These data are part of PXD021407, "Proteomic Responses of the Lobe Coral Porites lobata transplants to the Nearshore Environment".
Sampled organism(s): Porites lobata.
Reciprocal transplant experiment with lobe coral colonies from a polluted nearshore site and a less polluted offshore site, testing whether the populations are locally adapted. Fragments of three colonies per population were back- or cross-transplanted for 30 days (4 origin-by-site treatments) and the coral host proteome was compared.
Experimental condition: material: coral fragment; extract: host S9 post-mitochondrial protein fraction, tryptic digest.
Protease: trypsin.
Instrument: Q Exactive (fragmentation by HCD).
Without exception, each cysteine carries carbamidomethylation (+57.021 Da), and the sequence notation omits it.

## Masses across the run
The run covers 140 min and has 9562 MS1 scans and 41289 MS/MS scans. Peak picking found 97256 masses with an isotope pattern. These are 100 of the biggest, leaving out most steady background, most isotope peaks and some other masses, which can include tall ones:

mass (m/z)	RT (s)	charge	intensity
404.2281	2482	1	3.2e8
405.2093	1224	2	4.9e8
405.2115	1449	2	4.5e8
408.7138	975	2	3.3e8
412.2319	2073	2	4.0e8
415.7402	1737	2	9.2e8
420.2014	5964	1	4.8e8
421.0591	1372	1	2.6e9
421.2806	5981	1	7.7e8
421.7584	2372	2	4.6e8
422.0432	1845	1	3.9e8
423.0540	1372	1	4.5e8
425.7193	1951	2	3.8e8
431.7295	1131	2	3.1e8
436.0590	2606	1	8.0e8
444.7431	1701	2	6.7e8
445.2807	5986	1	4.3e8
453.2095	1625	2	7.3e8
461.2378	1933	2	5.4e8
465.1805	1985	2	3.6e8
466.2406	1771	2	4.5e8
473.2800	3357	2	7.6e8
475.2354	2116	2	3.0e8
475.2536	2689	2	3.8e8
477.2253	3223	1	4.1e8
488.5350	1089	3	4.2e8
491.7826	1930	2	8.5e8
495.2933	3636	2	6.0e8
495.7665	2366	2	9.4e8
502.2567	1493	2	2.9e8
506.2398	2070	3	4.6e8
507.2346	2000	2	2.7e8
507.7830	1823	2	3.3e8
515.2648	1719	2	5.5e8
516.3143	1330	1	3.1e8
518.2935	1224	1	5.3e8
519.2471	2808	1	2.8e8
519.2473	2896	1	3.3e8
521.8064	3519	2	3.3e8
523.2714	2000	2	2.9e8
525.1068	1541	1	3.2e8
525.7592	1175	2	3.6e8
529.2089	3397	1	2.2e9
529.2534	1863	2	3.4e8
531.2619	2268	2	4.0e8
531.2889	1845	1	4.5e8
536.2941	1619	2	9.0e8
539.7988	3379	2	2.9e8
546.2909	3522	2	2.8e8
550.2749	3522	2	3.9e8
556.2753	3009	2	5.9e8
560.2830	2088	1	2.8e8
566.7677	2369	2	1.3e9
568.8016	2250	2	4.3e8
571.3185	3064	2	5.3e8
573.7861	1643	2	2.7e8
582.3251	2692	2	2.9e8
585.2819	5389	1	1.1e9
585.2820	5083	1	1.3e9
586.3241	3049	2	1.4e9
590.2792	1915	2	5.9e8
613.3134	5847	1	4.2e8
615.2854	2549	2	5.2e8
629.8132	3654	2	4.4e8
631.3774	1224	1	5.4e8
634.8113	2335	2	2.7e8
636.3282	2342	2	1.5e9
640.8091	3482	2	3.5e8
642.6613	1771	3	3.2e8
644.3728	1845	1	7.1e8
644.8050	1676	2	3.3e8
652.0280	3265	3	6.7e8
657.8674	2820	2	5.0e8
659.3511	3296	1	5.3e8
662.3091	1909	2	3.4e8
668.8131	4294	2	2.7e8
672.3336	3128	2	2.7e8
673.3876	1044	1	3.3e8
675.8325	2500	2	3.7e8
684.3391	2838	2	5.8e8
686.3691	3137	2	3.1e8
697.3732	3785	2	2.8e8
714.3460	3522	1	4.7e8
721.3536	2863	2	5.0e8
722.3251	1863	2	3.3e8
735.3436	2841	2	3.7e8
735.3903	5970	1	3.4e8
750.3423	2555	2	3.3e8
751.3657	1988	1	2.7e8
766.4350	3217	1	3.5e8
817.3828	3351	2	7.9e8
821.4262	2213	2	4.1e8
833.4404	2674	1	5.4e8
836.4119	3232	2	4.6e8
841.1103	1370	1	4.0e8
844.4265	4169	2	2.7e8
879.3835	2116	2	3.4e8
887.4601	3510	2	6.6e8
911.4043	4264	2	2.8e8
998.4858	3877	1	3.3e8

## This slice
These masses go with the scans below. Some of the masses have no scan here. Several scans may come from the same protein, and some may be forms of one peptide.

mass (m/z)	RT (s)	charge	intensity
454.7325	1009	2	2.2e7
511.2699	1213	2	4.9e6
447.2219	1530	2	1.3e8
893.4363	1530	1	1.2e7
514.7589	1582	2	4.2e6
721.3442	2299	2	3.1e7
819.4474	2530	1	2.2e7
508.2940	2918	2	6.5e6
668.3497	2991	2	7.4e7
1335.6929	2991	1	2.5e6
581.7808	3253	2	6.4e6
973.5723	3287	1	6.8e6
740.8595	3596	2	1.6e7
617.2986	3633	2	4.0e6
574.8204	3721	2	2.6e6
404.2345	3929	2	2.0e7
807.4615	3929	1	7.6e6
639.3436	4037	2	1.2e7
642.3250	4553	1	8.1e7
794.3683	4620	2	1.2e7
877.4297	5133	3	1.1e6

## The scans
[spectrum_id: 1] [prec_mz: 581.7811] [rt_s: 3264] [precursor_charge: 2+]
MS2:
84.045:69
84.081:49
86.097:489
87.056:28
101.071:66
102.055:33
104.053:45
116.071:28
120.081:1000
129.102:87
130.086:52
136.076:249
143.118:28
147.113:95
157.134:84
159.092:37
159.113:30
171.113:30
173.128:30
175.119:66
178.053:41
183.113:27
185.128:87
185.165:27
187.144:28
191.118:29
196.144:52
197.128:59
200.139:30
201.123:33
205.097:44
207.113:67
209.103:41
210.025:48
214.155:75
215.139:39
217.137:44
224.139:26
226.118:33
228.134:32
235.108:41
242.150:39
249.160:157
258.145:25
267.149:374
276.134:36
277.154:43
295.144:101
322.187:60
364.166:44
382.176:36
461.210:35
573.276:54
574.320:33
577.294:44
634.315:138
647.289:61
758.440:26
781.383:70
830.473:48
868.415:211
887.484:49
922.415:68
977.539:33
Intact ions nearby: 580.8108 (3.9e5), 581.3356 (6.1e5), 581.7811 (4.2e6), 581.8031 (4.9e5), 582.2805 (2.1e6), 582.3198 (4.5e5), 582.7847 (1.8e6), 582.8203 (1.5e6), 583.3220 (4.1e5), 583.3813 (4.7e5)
Fragment ions:
y1 +K: 147.11
y7: 577.29
y8 +G: 634.32
y9 +F: 781.38
y10 +S: 868.42
b2 +FF: 295.14
b3 +S: 382.18
y1-H2O: 129.10
y1-NH3: 130.09
b3-H2O: 364.17
a2: 267.15
int FG: 205.10
int FS-CO: 207.11
int FS: 235.11
immonium K-NH3: 84.08
immonium F: 120.08
Likeliest peptide: FFSFGGGGSATK (confidence 85%)

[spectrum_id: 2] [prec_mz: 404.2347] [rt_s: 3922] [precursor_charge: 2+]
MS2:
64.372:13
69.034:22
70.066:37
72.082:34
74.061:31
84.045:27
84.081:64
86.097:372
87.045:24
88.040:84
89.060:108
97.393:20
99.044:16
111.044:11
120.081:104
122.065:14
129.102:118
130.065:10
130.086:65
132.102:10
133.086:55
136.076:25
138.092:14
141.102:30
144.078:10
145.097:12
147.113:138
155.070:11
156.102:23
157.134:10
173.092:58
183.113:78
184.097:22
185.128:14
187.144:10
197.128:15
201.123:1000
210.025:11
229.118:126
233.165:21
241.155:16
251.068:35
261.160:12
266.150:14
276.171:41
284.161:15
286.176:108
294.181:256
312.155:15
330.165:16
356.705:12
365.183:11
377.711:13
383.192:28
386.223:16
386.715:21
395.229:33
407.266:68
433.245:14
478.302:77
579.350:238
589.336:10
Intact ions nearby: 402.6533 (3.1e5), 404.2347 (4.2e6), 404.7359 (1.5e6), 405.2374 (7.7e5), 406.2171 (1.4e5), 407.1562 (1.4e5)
Fragment ions:
y1 +K: 147.11
y2 +F: 294.18
y3 +I: 407.27
y4 +A: 478.30
y5 +T: 579.35
b2 +DL: 229.12
b3 +T: 330.17
y1-H2O: 129.10
y1-NH3: 130.09
y2-H2O: 276.17
b3-H2O: 312.16
b4-H2O: 383.19
a1: 88.04
a2: 201.12
p-H2O++: 395.23
int TA-CO: 145.10
int AI-CO: 157.13
int TA: 173.09
int AI: 185.13
int IF-CO: 233.17
int IF: 261.16
int LTA: 286.18
int TAIF: 433.25
immonium T: 74.06
immonium K-NH3: 84.08
immonium L/I: 86.10
immonium F: 120.08
Likeliest peptide: DLTAIFK (confidence 95%)

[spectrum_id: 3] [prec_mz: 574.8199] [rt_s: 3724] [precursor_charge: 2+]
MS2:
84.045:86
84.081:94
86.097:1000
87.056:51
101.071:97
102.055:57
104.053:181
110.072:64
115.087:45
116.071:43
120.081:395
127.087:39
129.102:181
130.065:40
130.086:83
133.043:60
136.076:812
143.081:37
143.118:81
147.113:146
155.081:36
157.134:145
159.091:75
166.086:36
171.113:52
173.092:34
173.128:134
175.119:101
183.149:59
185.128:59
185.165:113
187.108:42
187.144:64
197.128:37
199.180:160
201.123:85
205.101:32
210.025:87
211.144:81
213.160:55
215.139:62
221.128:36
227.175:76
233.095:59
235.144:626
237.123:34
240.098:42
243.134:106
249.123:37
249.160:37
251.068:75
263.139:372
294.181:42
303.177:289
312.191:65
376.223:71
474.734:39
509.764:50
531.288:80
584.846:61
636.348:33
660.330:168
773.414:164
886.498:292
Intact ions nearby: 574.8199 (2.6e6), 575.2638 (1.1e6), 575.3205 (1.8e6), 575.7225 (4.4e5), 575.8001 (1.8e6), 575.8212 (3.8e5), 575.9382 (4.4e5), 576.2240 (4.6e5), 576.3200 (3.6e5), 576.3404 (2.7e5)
Fragment ions:
y1 +R: 175.12
y2 +Q: 303.18
y4 +LD: 531.29
y5 +E: 660.33
y6 +L: 773.41
y7 +L: 886.50
b2 +YV: 263.14
b3 +L: 376.22
a2: 235.14
int VL-CO: 185.17
int LL-CO: 199.18
int VL: 213.16
int LE-CO: 215.14
int LL: 227.18
int LE: 243.13
immonium E-H2O: 84.05
immonium L/I: 86.10
immonium Q: 101.07
immonium E: 102.06
immonium Y: 136.08
Likeliest peptide: YVLLELDQR (confidence 99%)

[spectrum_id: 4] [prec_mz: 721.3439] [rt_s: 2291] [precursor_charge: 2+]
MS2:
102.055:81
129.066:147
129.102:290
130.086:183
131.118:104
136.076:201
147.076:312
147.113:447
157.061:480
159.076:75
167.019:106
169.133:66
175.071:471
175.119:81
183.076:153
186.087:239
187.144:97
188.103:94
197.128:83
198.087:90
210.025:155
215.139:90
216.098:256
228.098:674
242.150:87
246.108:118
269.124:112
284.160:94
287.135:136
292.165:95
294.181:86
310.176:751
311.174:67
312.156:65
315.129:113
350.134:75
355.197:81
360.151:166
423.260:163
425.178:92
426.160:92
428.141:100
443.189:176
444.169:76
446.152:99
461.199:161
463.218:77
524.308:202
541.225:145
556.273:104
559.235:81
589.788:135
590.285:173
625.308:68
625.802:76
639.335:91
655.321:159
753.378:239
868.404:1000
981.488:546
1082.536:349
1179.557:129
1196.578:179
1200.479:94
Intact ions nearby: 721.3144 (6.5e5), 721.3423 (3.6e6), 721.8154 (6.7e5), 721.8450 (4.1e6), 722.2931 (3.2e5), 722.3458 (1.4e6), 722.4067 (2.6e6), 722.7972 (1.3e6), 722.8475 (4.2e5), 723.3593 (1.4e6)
Fragment ions:
y1 +K: 147.11
y2 +Y: 310.18
y3 +I: 423.26
y4 +T: 524.31
y5 +D: 639.34
y6 +N: 753.38
y7 +D: 868.40
y8 +I: 981.49
y9 +T: 1082.54
y10 +N: 1196.58
b2 +SS: 175.07
b3 +A: 246.11
b4 +N: 360.15
b5 +T: 461.20
y1-H2O: 129.10
y1-NH3: 130.09
y2-H2O: 292.17
y10-NH3: 1179.56
y10-H2O++: 589.79
y10-NH3++: 590.29
y11-H2O++: 625.31
y11-NH3++: 625.80
b2-H2O: 157.06
b3-H2O: 228.10
b5-H2O: 443.19
b5-NH3: 444.17
b6-H2O: 556.27
a2: 147.08
int SA: 159.08
int AN: 186.09
int TI-CO: 187.14
int NT-CO: 188.10
int TI-H2O: 197.13
int NT-H2O: 198.09
int TI: 215.14
int NT: 216.10
int ANT-H2O: 269.12
int ANT: 287.14
int DNDT: 446.15
immonium Y: 136.08
Likeliest peptide: SSANTIDNDTIYK (confidence 99%)

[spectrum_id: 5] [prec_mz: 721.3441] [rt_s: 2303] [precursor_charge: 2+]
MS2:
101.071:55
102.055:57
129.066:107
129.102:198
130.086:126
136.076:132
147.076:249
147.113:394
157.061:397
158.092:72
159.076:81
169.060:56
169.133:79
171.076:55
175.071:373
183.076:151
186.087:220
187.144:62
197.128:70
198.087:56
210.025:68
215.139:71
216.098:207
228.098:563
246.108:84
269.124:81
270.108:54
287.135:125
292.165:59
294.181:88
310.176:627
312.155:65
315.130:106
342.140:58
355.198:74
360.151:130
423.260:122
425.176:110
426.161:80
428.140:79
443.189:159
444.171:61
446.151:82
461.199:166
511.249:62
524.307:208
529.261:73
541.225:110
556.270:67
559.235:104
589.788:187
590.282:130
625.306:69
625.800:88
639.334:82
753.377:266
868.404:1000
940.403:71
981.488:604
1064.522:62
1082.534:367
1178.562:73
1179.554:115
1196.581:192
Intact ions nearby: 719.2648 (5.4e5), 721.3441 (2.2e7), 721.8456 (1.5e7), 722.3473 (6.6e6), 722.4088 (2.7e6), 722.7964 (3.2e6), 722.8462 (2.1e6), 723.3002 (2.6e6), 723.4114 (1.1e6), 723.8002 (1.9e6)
The same precursor as scan 4 and at about the same time. The peaks in common include that scan's y3, y4, y5, y6, y7, y8, y9 and y10.
Fragment ions:
y1 +K: 147.11
y2 +Y: 310.18
y3 +I: 423.26
y4 +T: 524.31
y5 +D: 639.33
y6 +N: 753.38
y7 +D: 868.40
y8 +I: 981.49
y9 +T: 1082.53
y10 +N: 1196.58
b2 +SS: 175.07
b3 +A: 246.11
b4 +N: 360.15
b5 +T: 461.20
y1-H2O: 129.10
y1-NH3: 130.09
y2-H2O: 292.17
y9-H2O: 1064.52
y10-H2O: 1178.56
y10-NH3: 1179.55
y10-H2O++: 589.79
y10-NH3++: 590.28
y11-H2O++: 625.31
y11-NH3++: 625.80
b2-H2O: 157.06
b3-H2O: 228.10
b4-H2O: 342.14
b5-H2O: 443.19
b5-NH3: 444.17
b6-H2O: 556.27
a2: 147.08
int AN-CO: 158.09
int SA: 159.08
int AN: 186.09
int TI-CO: 187.14
int TI-H2O: 197.13
int NT-H2O: 198.09
int TI: 215.14
int NT: 216.10
int ANT-H2O: 269.12
int ANT: 287.14
int DNDT: 446.15
immonium Y: 136.08
Likeliest peptide: SSANTIDNDTIYK (confidence 99%)

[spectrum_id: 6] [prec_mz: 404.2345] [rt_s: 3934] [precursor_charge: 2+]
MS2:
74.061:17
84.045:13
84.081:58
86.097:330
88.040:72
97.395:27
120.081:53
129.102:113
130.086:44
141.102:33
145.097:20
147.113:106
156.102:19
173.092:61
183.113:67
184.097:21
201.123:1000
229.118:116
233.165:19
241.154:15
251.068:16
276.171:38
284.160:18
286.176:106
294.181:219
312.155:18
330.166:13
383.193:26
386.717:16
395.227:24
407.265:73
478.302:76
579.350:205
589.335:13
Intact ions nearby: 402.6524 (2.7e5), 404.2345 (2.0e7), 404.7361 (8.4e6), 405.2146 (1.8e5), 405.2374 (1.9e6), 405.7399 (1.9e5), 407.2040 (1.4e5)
Same precursor as scan 2 and at about the same time. Shared peaks include that scan's b2, b3, y1, y2, y3, y4 and y5.
Fragment ions:
y1 +K: 147.11
y2 +F: 294.18
y3 +I: 407.27
y4 +A: 478.30
y5 +T: 579.35
b2 +DL: 229.12
b3 +T: 330.17
y1-H2O: 129.10
y1-NH3: 130.09
y2-H2O: 276.17
b3-H2O: 312.16
b4-H2O: 383.19
a1: 88.04
a2: 201.12
p-H2O++: 395.23
int TA-CO: 145.10
int TA: 173.09
int LTA: 286.18
immonium T: 74.06
immonium K-NH3: 84.08
immonium L/I: 86.10
immonium F: 120.08
Likeliest peptide: DLTAIFK (confidence 98%)

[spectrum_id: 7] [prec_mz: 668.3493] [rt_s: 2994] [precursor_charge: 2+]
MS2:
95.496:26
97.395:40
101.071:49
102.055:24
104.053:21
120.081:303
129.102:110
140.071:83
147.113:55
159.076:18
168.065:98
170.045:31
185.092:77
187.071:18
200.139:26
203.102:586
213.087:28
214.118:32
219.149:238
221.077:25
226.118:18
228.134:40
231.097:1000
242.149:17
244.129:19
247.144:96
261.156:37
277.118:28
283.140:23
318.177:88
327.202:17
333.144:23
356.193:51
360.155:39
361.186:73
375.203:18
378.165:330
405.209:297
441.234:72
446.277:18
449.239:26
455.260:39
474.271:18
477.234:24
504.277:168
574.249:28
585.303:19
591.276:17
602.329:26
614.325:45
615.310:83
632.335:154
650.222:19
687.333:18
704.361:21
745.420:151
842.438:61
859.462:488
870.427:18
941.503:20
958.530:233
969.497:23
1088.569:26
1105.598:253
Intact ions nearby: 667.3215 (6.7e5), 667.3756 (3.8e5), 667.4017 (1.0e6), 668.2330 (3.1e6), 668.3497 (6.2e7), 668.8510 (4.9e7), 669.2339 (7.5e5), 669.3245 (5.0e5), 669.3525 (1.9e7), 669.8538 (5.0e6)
Fragment ions:
y1 +K: 147.11
y2 +N: 261.16
y3 +G: 318.18
y4 +S: 405.21
y5 +V: 504.28
y6 +Q: 632.34
y7 +L: 745.42
y8 +N: 859.46
y9 +V: 958.53
y10 +F: 1105.60
b2 +TE: 231.10
b3 +F: 378.17
b4 +V: 477.23
b5 +N: 591.28
b6 +L: 704.36
y1-H2O: 129.10
y2-NH3: 244.13
y6-H2O: 614.33
y6-NH3: 615.31
y8-NH3: 842.44
y9-NH3: 941.50
y10-NH3: 1088.57
b2-H2O: 213.09
b3-H2O: 360.16
b5-NH3: 574.25
b6-NH3: 687.33
a2: 203.10
a4: 449.24
int NL-CO: 200.14
int VN: 214.12
int FV-CO: 219.15
int NL: 228.13
int LQ: 242.15
int FV: 247.14
int EF: 277.12
int VNL: 327.20
int NLQ: 356.19
int FVN: 361.19
int VNLQ: 455.26
int FVNL: 474.27
immonium Q: 101.07
immonium E: 102.06
immonium F: 120.08
Likeliest peptide: TEFVNLQVSGNK (confidence 99%)

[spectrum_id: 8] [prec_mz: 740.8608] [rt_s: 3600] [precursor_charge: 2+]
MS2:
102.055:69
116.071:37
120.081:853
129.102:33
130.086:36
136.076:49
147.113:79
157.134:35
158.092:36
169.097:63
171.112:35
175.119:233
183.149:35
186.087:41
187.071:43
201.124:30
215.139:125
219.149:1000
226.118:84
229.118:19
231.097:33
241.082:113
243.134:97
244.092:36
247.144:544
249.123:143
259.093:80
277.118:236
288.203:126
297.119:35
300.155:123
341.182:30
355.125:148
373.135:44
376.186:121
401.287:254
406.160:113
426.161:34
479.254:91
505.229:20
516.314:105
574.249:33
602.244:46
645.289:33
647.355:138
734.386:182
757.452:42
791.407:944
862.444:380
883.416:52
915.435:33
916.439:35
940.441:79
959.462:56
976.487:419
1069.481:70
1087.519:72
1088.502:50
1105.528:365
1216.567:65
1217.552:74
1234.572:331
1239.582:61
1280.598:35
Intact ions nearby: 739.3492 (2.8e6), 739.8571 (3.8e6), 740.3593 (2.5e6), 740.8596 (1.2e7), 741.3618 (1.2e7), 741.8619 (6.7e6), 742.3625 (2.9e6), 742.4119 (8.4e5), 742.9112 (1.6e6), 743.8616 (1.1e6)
Fragment ions:
y1 +R: 175.12
y2 +L: 288.20
y3 +I: 401.29
y4 +D: 516.31
y5 +M: 647.36
y6 +S: 734.39
y7 +G: 791.41
y8 +A: 862.44
y9 +N: 976.49
y10 +E: 1105.53
y11 +E: 1234.57
b2 +VF: 247.14
b3 +E: 376.19
b4 +E: 505.23
y1-NH3: 158.09
y9-NH3: 959.46
y10-H2O: 1087.52
y10-NH3: 1088.50
y11-H2O: 1216.57
y11-NH3: 1217.55
b5-NH3: 602.24
a2: 219.15
int NA: 186.09
int DI-CO: 201.12
int DI: 229.12
int EE-CO: 231.10
int EE-H2O: 241.08
int EN: 244.09
int FE-CO: 249.12
int EE: 259.09
int FE: 277.12
int EEN-H2O: 355.13
int EEN: 373.14
int FEE: 406.16
immonium E: 102.06
immonium F: 120.08
Likeliest peptide: VFEENAGSMDILR (confidence 99%)

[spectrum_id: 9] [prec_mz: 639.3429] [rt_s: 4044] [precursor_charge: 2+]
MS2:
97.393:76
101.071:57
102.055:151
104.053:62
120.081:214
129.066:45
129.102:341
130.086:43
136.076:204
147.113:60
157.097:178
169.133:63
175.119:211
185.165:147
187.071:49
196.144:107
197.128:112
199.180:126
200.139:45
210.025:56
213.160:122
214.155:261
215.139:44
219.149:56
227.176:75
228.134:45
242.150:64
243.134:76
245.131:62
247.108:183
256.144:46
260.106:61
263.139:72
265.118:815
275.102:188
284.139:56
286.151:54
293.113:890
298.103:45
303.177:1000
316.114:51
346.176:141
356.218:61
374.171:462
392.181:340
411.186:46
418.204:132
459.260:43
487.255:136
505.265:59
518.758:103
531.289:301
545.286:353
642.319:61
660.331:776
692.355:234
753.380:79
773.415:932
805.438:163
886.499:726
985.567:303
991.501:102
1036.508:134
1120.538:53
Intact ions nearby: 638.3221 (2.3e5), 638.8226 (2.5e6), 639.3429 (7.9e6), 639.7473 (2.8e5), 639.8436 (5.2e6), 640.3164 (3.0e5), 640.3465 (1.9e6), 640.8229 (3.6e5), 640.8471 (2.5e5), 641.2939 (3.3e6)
Relative to scan 3, the neutral mass is about 129.05 Da heavier. The peaks in common include that scan's y1, y2, y4, y5, y6 and y7. Moved by the same mass: scan 3's b2 to 392.18 (b3 here), b3 to 505.27 (b4 here).
Fragment ions:
y1 +R: 175.12
y2 +Q: 303.18
y3 +D: 418.20
y4 +L: 531.29
y5 +E: 660.33
y6 +L: 773.42
y7 +L: 886.50
y8 +V: 985.57
b2 +EY: 293.11
b3 +V: 392.18
b4 +L: 505.27
y2-NH3: 286.15
y5-H2O: 642.32
b2-H2O: 275.10
b3-H2O: 374.17
b4-H2O: 487.26
a1: 102.06
a2: 265.12
int VL-CO: 185.17
int LL-CO: 199.18
int VL: 213.16
int LE-CO: 215.14
int LL: 227.18
int LE: 243.13
int YV: 263.14
int LLE: 356.22
immonium Q: 101.07
immonium Y: 136.08
Likeliest peptide: EYVLLELDQR (confidence 99%)

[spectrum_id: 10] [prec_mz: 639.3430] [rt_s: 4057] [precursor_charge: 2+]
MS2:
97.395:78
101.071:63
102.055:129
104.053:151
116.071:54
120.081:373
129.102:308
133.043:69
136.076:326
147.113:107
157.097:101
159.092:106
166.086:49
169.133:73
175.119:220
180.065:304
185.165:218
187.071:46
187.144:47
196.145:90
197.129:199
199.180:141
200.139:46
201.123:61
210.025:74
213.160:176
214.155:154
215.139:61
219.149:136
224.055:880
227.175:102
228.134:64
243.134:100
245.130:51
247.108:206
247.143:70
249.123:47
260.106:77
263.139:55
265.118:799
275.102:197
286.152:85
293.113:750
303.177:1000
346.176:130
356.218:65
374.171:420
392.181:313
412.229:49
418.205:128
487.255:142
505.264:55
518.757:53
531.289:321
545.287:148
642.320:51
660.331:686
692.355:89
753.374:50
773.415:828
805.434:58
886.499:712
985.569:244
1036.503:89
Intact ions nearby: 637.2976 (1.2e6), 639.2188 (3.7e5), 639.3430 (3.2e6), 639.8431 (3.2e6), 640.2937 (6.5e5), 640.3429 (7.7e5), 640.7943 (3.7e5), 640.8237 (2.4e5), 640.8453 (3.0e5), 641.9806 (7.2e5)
The same precursor as scan 9 and at about the same time. Recurring here: scan 9's y1, y2, y3, y4, y5, y6, y7 and y8.
Fragment ions:
y1 +R: 175.12
y2 +Q: 303.18
y3 +D: 418.21
y4 +L: 531.29
y5 +E: 660.33
y6 +L: 773.42
y7 +L: 886.50
y8 +V: 985.57
b2 +EY: 293.11
b3 +V: 392.18
b4 +L: 505.26
y2-NH3: 286.15
y5-H2O: 642.32
b2-H2O: 275.10
b3-H2O: 374.17
b4-H2O: 487.26
a1: 102.06
a2: 265.12
int VL-CO: 185.17
int LL-CO: 199.18
int VL: 213.16
int LE-CO: 215.14
int LL: 227.18
int LE: 243.13
int YV: 263.14
int LLE: 356.22
immonium Q: 101.07
immonium Y: 136.08
Likeliest peptide: EYVLLELDQR (confidence 99%)

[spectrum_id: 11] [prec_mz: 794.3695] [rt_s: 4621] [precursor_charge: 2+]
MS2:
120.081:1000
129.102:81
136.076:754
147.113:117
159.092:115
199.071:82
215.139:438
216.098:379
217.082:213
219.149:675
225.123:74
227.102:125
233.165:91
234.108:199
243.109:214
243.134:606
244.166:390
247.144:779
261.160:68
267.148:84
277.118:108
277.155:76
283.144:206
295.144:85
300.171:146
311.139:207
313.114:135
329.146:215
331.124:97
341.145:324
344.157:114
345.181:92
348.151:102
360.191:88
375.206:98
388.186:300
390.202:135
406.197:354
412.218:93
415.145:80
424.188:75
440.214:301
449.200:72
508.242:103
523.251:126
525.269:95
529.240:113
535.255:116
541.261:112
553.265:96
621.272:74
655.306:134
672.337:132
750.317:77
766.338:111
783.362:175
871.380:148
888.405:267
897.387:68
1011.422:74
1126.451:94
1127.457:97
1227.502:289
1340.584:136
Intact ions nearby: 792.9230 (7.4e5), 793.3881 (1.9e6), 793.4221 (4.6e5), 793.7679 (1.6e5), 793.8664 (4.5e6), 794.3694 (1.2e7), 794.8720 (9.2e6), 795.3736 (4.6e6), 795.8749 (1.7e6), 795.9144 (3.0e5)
Fragment ions:
y2 +QS: 234.11
y3 +N: 348.15
y4 +T: 449.20
y8: 888.41
b2 +EL: 243.13
b3 +Y: 406.20
b4 +F: 553.27
y2-H2O: 216.10
y2-NH3: 217.08
y3-NH3: 331.12
y8-NH3: 871.38
b2-H2O: 225.12
b3-H2O: 388.19
b4-H2O: 535.26
a2: 215.14
a4: 525.27
int PE: 227.10
int NQ: 243.11
int FF-CO: 267.15
int LY: 277.16
int YF-CO: 283.14
int FF: 295.14
int YF: 311.14
int PEN: 341.15
int TNQ: 344.16
int PENV: 440.21
int PENVT: 541.26
int PENVTN: 655.31
immonium F: 120.08
immonium Y: 136.08
Likeliest peptide: ELYFFPENVTNQS (confidence 98%)
Likely also present: VFITDNFEDMMPK/2 at m/z 793.87, with y1 147.11, y2 244.17, b2 247.14, y3 375.21, y5 621.27, y6 750.32, y7 897.39, y8 1011.42, y9 1126.45, y10 1227.50, y11 1340.58

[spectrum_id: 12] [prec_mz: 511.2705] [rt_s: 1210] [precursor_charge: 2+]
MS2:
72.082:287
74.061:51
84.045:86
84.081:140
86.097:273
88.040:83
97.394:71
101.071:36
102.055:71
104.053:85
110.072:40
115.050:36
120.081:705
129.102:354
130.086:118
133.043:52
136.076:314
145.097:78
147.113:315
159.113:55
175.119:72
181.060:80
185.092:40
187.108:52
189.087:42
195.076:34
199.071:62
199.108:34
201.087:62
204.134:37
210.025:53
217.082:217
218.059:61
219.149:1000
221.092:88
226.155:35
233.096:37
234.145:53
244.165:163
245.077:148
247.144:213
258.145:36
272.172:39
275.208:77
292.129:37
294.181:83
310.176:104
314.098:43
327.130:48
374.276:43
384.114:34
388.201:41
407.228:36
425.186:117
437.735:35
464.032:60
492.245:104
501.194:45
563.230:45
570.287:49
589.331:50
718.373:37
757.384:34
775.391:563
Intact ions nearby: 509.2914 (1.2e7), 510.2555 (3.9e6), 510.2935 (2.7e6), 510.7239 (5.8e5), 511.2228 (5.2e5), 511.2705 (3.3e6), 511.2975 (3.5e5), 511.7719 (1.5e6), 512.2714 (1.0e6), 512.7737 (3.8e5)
Fragment ions:
y1 +K: 147.11
y2 +K: 275.21
y3 +V: 374.28
y7: 718.37
y8 +G: 775.39
y8++: 388.20
y9++ +V: 437.74
b2 +FV: 247.14
y1-H2O: 129.10
y1-NH3: 130.09
y8-H2O: 757.38
a2: 219.15
int GG: 115.05
immonium V: 72.08
immonium K-NH3: 84.08
immonium D: 88.04
immonium F: 120.08
Likeliest peptide: FVGGGDDVKK (confidence 99%)

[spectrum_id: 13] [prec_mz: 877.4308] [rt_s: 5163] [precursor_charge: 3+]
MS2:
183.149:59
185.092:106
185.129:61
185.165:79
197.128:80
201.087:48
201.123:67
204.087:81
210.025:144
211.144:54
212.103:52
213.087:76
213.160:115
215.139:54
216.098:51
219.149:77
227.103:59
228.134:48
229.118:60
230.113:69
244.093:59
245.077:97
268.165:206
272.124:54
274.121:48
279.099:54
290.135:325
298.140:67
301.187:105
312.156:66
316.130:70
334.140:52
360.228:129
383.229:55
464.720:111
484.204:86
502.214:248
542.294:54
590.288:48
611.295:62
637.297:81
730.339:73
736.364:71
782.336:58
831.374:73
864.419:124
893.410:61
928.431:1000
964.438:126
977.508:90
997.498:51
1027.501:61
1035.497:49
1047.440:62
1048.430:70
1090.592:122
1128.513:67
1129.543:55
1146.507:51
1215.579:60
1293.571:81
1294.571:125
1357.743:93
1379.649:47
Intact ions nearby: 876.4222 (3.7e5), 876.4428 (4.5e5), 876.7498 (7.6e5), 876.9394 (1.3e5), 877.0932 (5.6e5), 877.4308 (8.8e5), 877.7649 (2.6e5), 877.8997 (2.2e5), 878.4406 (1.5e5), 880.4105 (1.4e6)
Fragment ions:
y4: 611.30
y6 +GY: 831.37
y7 +P: 928.43
y7++: 464.72
y8 +V: 1027.50
y10 +ST: 1215.58
b4: 383.23
b3-H2O: 268.17
b10-H2O: 997.50
int AEA: 272.12
int PAE: 298.14
int ADF: 334.14
int PAEAD: 484.20
Likeliest peptide: VSVPAEADFVYAYSTVPGYYSWR via the M+3 peak (confidence 90%)

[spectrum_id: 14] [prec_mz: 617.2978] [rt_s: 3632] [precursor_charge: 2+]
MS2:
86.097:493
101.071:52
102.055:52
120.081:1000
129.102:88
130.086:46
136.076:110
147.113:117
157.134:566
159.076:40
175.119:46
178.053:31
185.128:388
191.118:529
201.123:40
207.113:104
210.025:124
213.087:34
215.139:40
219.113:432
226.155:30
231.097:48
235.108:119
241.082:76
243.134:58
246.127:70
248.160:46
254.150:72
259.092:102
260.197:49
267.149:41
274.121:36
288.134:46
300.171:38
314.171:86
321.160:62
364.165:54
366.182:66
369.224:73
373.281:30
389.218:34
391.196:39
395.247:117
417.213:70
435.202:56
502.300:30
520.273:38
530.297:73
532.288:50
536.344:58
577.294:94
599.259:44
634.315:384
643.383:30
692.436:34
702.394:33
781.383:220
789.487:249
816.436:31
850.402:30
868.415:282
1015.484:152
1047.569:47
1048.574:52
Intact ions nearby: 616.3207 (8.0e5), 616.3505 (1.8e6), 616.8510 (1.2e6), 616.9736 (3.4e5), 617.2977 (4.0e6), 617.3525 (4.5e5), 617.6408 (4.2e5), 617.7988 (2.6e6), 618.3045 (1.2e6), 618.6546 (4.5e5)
Relative to scan 1, this peptide measures about 71.03 Da heavier. The peaks in common include that scan's y1, y7, y8, y9 and y10. Shifted by that mass: that scan's b2 to 366.18 (b3 here).
Fragment ions:
y1 +K: 147.11
y2 +T: 248.16
y6: 520.27
y7 +G: 577.29
y8 +G: 634.32
y9 +F: 781.38
y9++: 391.20
y10 +S: 868.42
y11 +F: 1015.48
b2 +AF: 219.11
b3 +F: 366.18
y1-H2O: 129.10
y1-NH3: 130.09
y10-H2O: 850.40
b4-H2O: 435.20
a2: 191.12
int SA: 159.08
int FS-CO: 207.11
int FS: 235.11
immonium F: 120.08
Likeliest peptide: AFFSFGGGGSATK (confidence 99%)

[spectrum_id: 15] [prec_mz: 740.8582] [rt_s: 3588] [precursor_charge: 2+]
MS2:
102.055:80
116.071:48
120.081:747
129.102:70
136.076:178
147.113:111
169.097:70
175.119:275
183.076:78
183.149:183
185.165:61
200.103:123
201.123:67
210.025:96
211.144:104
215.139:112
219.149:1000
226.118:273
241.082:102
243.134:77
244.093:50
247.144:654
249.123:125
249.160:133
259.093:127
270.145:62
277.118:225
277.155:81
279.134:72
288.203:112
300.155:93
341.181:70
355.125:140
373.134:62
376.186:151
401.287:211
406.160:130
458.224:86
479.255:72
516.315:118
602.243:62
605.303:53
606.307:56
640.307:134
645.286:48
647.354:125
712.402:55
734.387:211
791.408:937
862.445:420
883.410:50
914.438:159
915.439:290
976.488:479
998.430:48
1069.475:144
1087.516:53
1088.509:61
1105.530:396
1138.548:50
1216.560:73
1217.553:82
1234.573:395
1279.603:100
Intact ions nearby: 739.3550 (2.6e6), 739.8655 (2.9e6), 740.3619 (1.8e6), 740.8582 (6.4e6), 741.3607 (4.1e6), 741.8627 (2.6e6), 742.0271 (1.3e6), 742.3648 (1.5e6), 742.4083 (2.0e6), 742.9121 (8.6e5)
Same precursor as scan 8 and at about the same time. Recurring here: scan 8's y4, y5, y6, y7, y8, y9, y10 and y11.
Fragment ions:
y1 +R: 175.12
y2 +L: 288.20
y3 +I: 401.29
y4 +D: 516.32
y5 +M: 647.35
y6 +S: 734.39
y7 +G: 791.41
y8 +A: 862.45
y9 +N: 976.49
y10 +E: 1105.53
y11 +E: 1234.57
b2 +VF: 247.14
b3 +E: 376.19
y10-H2O: 1087.52
y10-NH3: 1088.51
y11-H2O: 1216.56
y11-NH3: 1217.55
b5-NH3: 602.24
a2: 219.15
int EE-H2O: 241.08
int EN: 244.09
int FE-CO: 249.12
int EE: 259.09
int FE: 277.12
int EEN-H2O: 355.13
int EEN: 373.13
int FEE: 406.16
immonium E: 102.06
immonium F: 120.08
Likeliest peptide: VFEENAGSMDILR (confidence 99%)

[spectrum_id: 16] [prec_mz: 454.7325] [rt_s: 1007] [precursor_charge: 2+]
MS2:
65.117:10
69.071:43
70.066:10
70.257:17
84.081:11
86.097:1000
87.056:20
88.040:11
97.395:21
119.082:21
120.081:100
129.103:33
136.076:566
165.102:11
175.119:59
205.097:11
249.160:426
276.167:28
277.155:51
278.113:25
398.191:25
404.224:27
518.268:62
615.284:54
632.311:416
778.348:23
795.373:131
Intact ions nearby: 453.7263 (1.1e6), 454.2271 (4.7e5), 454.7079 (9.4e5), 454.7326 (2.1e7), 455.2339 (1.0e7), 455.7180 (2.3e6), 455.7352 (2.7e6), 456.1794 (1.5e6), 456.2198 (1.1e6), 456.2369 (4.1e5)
Fragment ions:
y1 +R: 175.12
y2 +T: 276.17
y3 +Q: 404.22
y4 +N: 518.27
y5 +N: 632.31
y6 +Y: 795.37
y6++: 398.19
b2 +IY: 277.16
y6-NH3: 778.35
b5-H2O: 615.28
a2: 249.16
int YN: 278.11
immonium L/I: 86.10
immonium N: 87.06
immonium Y: 136.08
Likeliest peptide: IYNNQTR (confidence 99%)

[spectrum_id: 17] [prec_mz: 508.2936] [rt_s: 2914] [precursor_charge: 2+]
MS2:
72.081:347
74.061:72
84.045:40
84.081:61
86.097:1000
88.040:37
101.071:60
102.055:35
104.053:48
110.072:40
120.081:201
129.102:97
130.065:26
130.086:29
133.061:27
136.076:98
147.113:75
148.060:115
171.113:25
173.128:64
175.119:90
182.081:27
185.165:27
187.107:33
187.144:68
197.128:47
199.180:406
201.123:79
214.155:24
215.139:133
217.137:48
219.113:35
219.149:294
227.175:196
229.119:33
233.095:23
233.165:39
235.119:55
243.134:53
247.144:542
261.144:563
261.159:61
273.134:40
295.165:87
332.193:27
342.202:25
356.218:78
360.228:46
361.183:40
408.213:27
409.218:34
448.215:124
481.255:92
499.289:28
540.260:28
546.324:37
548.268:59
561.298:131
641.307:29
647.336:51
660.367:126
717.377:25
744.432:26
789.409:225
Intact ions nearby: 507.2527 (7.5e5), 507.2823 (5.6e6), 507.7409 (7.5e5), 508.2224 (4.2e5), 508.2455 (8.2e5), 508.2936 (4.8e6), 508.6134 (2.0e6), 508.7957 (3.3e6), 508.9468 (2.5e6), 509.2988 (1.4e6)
Fragment ions:
y1 +R: 175.12
y4 +DSA: 448.22
y5 +L: 561.30
y7 +DL: 789.41
b2 +LI: 227.18
b3 +D: 342.20
a2: 199.18
p-H2O++: 499.29
immonium L/I: 86.10
immonium D: 88.04
Likeliest peptide: LIDLLDSAR (confidence 65%)

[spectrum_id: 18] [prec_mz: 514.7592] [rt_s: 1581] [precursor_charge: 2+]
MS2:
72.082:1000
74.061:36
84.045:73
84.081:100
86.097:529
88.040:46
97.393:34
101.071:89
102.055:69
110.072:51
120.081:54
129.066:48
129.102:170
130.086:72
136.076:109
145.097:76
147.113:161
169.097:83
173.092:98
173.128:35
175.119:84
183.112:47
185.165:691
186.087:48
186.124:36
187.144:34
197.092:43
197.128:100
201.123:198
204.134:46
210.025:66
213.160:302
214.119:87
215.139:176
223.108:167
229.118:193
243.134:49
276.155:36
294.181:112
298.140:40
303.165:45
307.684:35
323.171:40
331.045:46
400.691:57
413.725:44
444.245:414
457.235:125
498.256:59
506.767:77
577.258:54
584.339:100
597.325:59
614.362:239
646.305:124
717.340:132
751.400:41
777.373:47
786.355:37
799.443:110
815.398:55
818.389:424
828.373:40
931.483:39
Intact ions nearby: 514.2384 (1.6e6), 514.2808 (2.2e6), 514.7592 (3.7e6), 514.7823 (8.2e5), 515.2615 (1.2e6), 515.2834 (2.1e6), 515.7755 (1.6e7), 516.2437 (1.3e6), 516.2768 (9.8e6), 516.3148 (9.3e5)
Fragment ions:
y1 +K: 147.11
y4 +STY: 498.26
y5 +V: 597.33
y7 +AM[Oxidation]: 815.40
b2 +VN: 214.12
y1-H2O: 129.10
y1-NH3: 130.09
y7-CH4SO: 751.40
b2-NH3: 197.09
a2: 186.12
immonium V: 72.08
immonium T: 74.06
immonium K-NH3: 84.08
immonium Y: 136.08
Likeliest peptide: VNAM[Oxidation]VSTYK (confidence 99%)

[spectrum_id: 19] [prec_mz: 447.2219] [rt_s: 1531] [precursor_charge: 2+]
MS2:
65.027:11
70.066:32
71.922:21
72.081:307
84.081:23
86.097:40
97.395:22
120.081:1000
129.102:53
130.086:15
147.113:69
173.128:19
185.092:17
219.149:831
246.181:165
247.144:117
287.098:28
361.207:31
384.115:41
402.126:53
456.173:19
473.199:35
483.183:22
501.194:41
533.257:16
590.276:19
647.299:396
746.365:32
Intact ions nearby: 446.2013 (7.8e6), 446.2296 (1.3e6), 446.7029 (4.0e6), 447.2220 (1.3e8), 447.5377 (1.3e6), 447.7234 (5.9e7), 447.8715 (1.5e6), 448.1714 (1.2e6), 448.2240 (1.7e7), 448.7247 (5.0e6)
Relative to scan 12, this peptide measures about 128.10 Da lighter. Shared peaks include that scan's b2 and y1. Moved by the same mass: scan 12's y3 to 246.18 (y2 here), y7 to 590.28 (y6 here), y8 to 647.30 (y7 here).
Fragment ions:
y1 +K: 147.11
y2 +V: 246.18
y3 +D: 361.21
y5 +GD: 533.26
y6 +G: 590.28
y7 +G: 647.30
y8 +V: 746.37
b2 +FV: 247.14
y1-H2O: 129.10
y1-NH3: 130.09
a2: 219.15
int GGGD: 287.10
immonium V: 72.08
immonium K-NH3: 84.08
immonium F: 120.08
Likeliest peptide: FVGGGDDVK (confidence 99%)

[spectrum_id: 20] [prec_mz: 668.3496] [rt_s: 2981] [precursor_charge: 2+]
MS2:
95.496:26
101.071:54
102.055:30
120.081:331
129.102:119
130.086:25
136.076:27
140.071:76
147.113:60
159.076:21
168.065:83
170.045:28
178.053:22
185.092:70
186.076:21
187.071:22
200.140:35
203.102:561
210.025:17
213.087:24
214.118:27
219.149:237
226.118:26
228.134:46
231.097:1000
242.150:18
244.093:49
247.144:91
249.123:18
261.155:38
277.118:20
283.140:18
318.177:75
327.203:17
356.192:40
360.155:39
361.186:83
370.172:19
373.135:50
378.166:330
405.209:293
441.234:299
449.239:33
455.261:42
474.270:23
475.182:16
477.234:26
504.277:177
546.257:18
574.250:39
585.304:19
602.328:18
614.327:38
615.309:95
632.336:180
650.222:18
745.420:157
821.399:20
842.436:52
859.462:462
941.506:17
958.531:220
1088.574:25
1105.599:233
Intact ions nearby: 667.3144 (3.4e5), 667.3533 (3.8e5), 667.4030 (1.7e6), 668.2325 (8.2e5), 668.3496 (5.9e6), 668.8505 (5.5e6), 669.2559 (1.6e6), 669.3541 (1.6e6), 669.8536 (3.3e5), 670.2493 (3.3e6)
Same precursor as scan 7 and at about the same time. Recurring here: that scan's y3, y4, y5, y6, y7, y8, y9 and y10.
Fragment ions:
y1 +K: 147.11
y2 +N: 261.16
y3 +G: 318.18
y4 +S: 405.21
y5 +V: 504.28
y6 +Q: 632.34
y7 +L: 745.42
y8 +N: 859.46
y9 +V: 958.53
y10 +F: 1105.60
b2 +TE: 231.10
b3 +F: 378.17
b4 +V: 477.23
y1-H2O: 129.10
y1-NH3: 130.09
y6-H2O: 614.33
y6-NH3: 615.31
y8-NH3: 842.44
y9-NH3: 941.51
y10-NH3: 1088.57
b2-H2O: 213.09
b3-H2O: 360.16
b5-NH3: 574.25
a2: 203.10
a4: 449.24
int NL-CO: 200.14
int VN: 214.12
int FV-CO: 219.15
int NL: 228.13
int LQ: 242.15
int FV: 247.14
int EF-CO: 249.12
int EF: 277.12
int VNL: 327.20
int NLQ: 356.19
int FVN: 361.19
int VNLQ: 455.26
int FVNL: 474.27
immonium Q: 101.07
immonium E: 102.06
immonium F: 120.08
Likeliest peptide: TEFVNLQVSGNK (confidence 99%)

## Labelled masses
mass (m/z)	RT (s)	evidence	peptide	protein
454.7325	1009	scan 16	IYNNQTR	Caspase-3 (A0ABN8QRM9)
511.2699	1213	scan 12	FVGGGDDVKK	Glutaredoxin domain-containing protein (A0ABN8QHJ1)
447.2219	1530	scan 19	FVGGGDDVK	Glutaredoxin domain-containing protein (A0ABN8QHJ1)
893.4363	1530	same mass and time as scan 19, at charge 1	FVGGGDDVK	Glutaredoxin domain-containing protein (A0ABN8QHJ1)
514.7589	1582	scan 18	VNAM[Oxidation]VSTYK	Caspase-3 (A0ABN8QRM9)
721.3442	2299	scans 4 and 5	SSANTIDNDTIYK	Caspase-3 (A0ABN8QRM9)
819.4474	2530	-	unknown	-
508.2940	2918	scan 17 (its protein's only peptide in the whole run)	LIDLLDSAR (uncertain)	Fibrillar collagen NC1 domain-containing protein (A0ABN8RV01), if the peptide is right (rests on one peptide)
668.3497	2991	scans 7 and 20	TEFVNLQVSGNK	Glutaredoxin domain-containing protein (A0ABN8QHJ1)
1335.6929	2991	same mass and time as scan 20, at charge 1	TEFVNLQVSGNK	Glutaredoxin domain-containing protein (A0ABN8QHJ1)
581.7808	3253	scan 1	FFSFGGGGSATK	Caspase-3 (A0ABN8QRM9)
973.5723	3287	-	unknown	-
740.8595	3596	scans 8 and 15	VFEENAGSMDILR	Caspase-3 (A0ABN8QRM9)
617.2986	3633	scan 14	AFFSFGGGGSATK	Caspase-3 (A0ABN8QRM9)
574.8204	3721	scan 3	YVLLELDQR	Glutaredoxin domain-containing protein (A0ABN8QHJ1)
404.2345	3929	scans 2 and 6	DLTAIFK	Caspase-3 (A0ABN8QRM9)
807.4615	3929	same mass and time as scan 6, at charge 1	DLTAIFK	Caspase-3 (A0ABN8QRM9)
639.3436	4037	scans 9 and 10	EYVLLELDQR	Glutaredoxin domain-containing protein (A0ABN8QHJ1)
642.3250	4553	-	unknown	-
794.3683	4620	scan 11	ELYFFPENVTNQS	Caspase-3 (A0ABN8QRM9)
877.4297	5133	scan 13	VSVPAEADFVYAYSTVPGYYSWR via the M+3 peak	Caspase-3 (A0ABN8QRM9)

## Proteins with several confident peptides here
- Scans 1, 2, 4, 5, 6, 8, 11, 13, 14, 15, 16 and 18: 9 peptides of Caspase-3 (PLOB_00009154, A0ABN8QRM9). These scans cover residues 12-37, 88-94, 139-145, 183-205, 220-232, 237-245 and 269-281 of its 281 residues.
- Scans 3, 7, 9, 10, 12, 19 and 20: 5 peptides of Glutaredoxin domain-containing protein (PLOB_00006824, A0ABN8QHJ1). These scans cover residues 5-16, 42-51 and 79-88 of its 105 residues.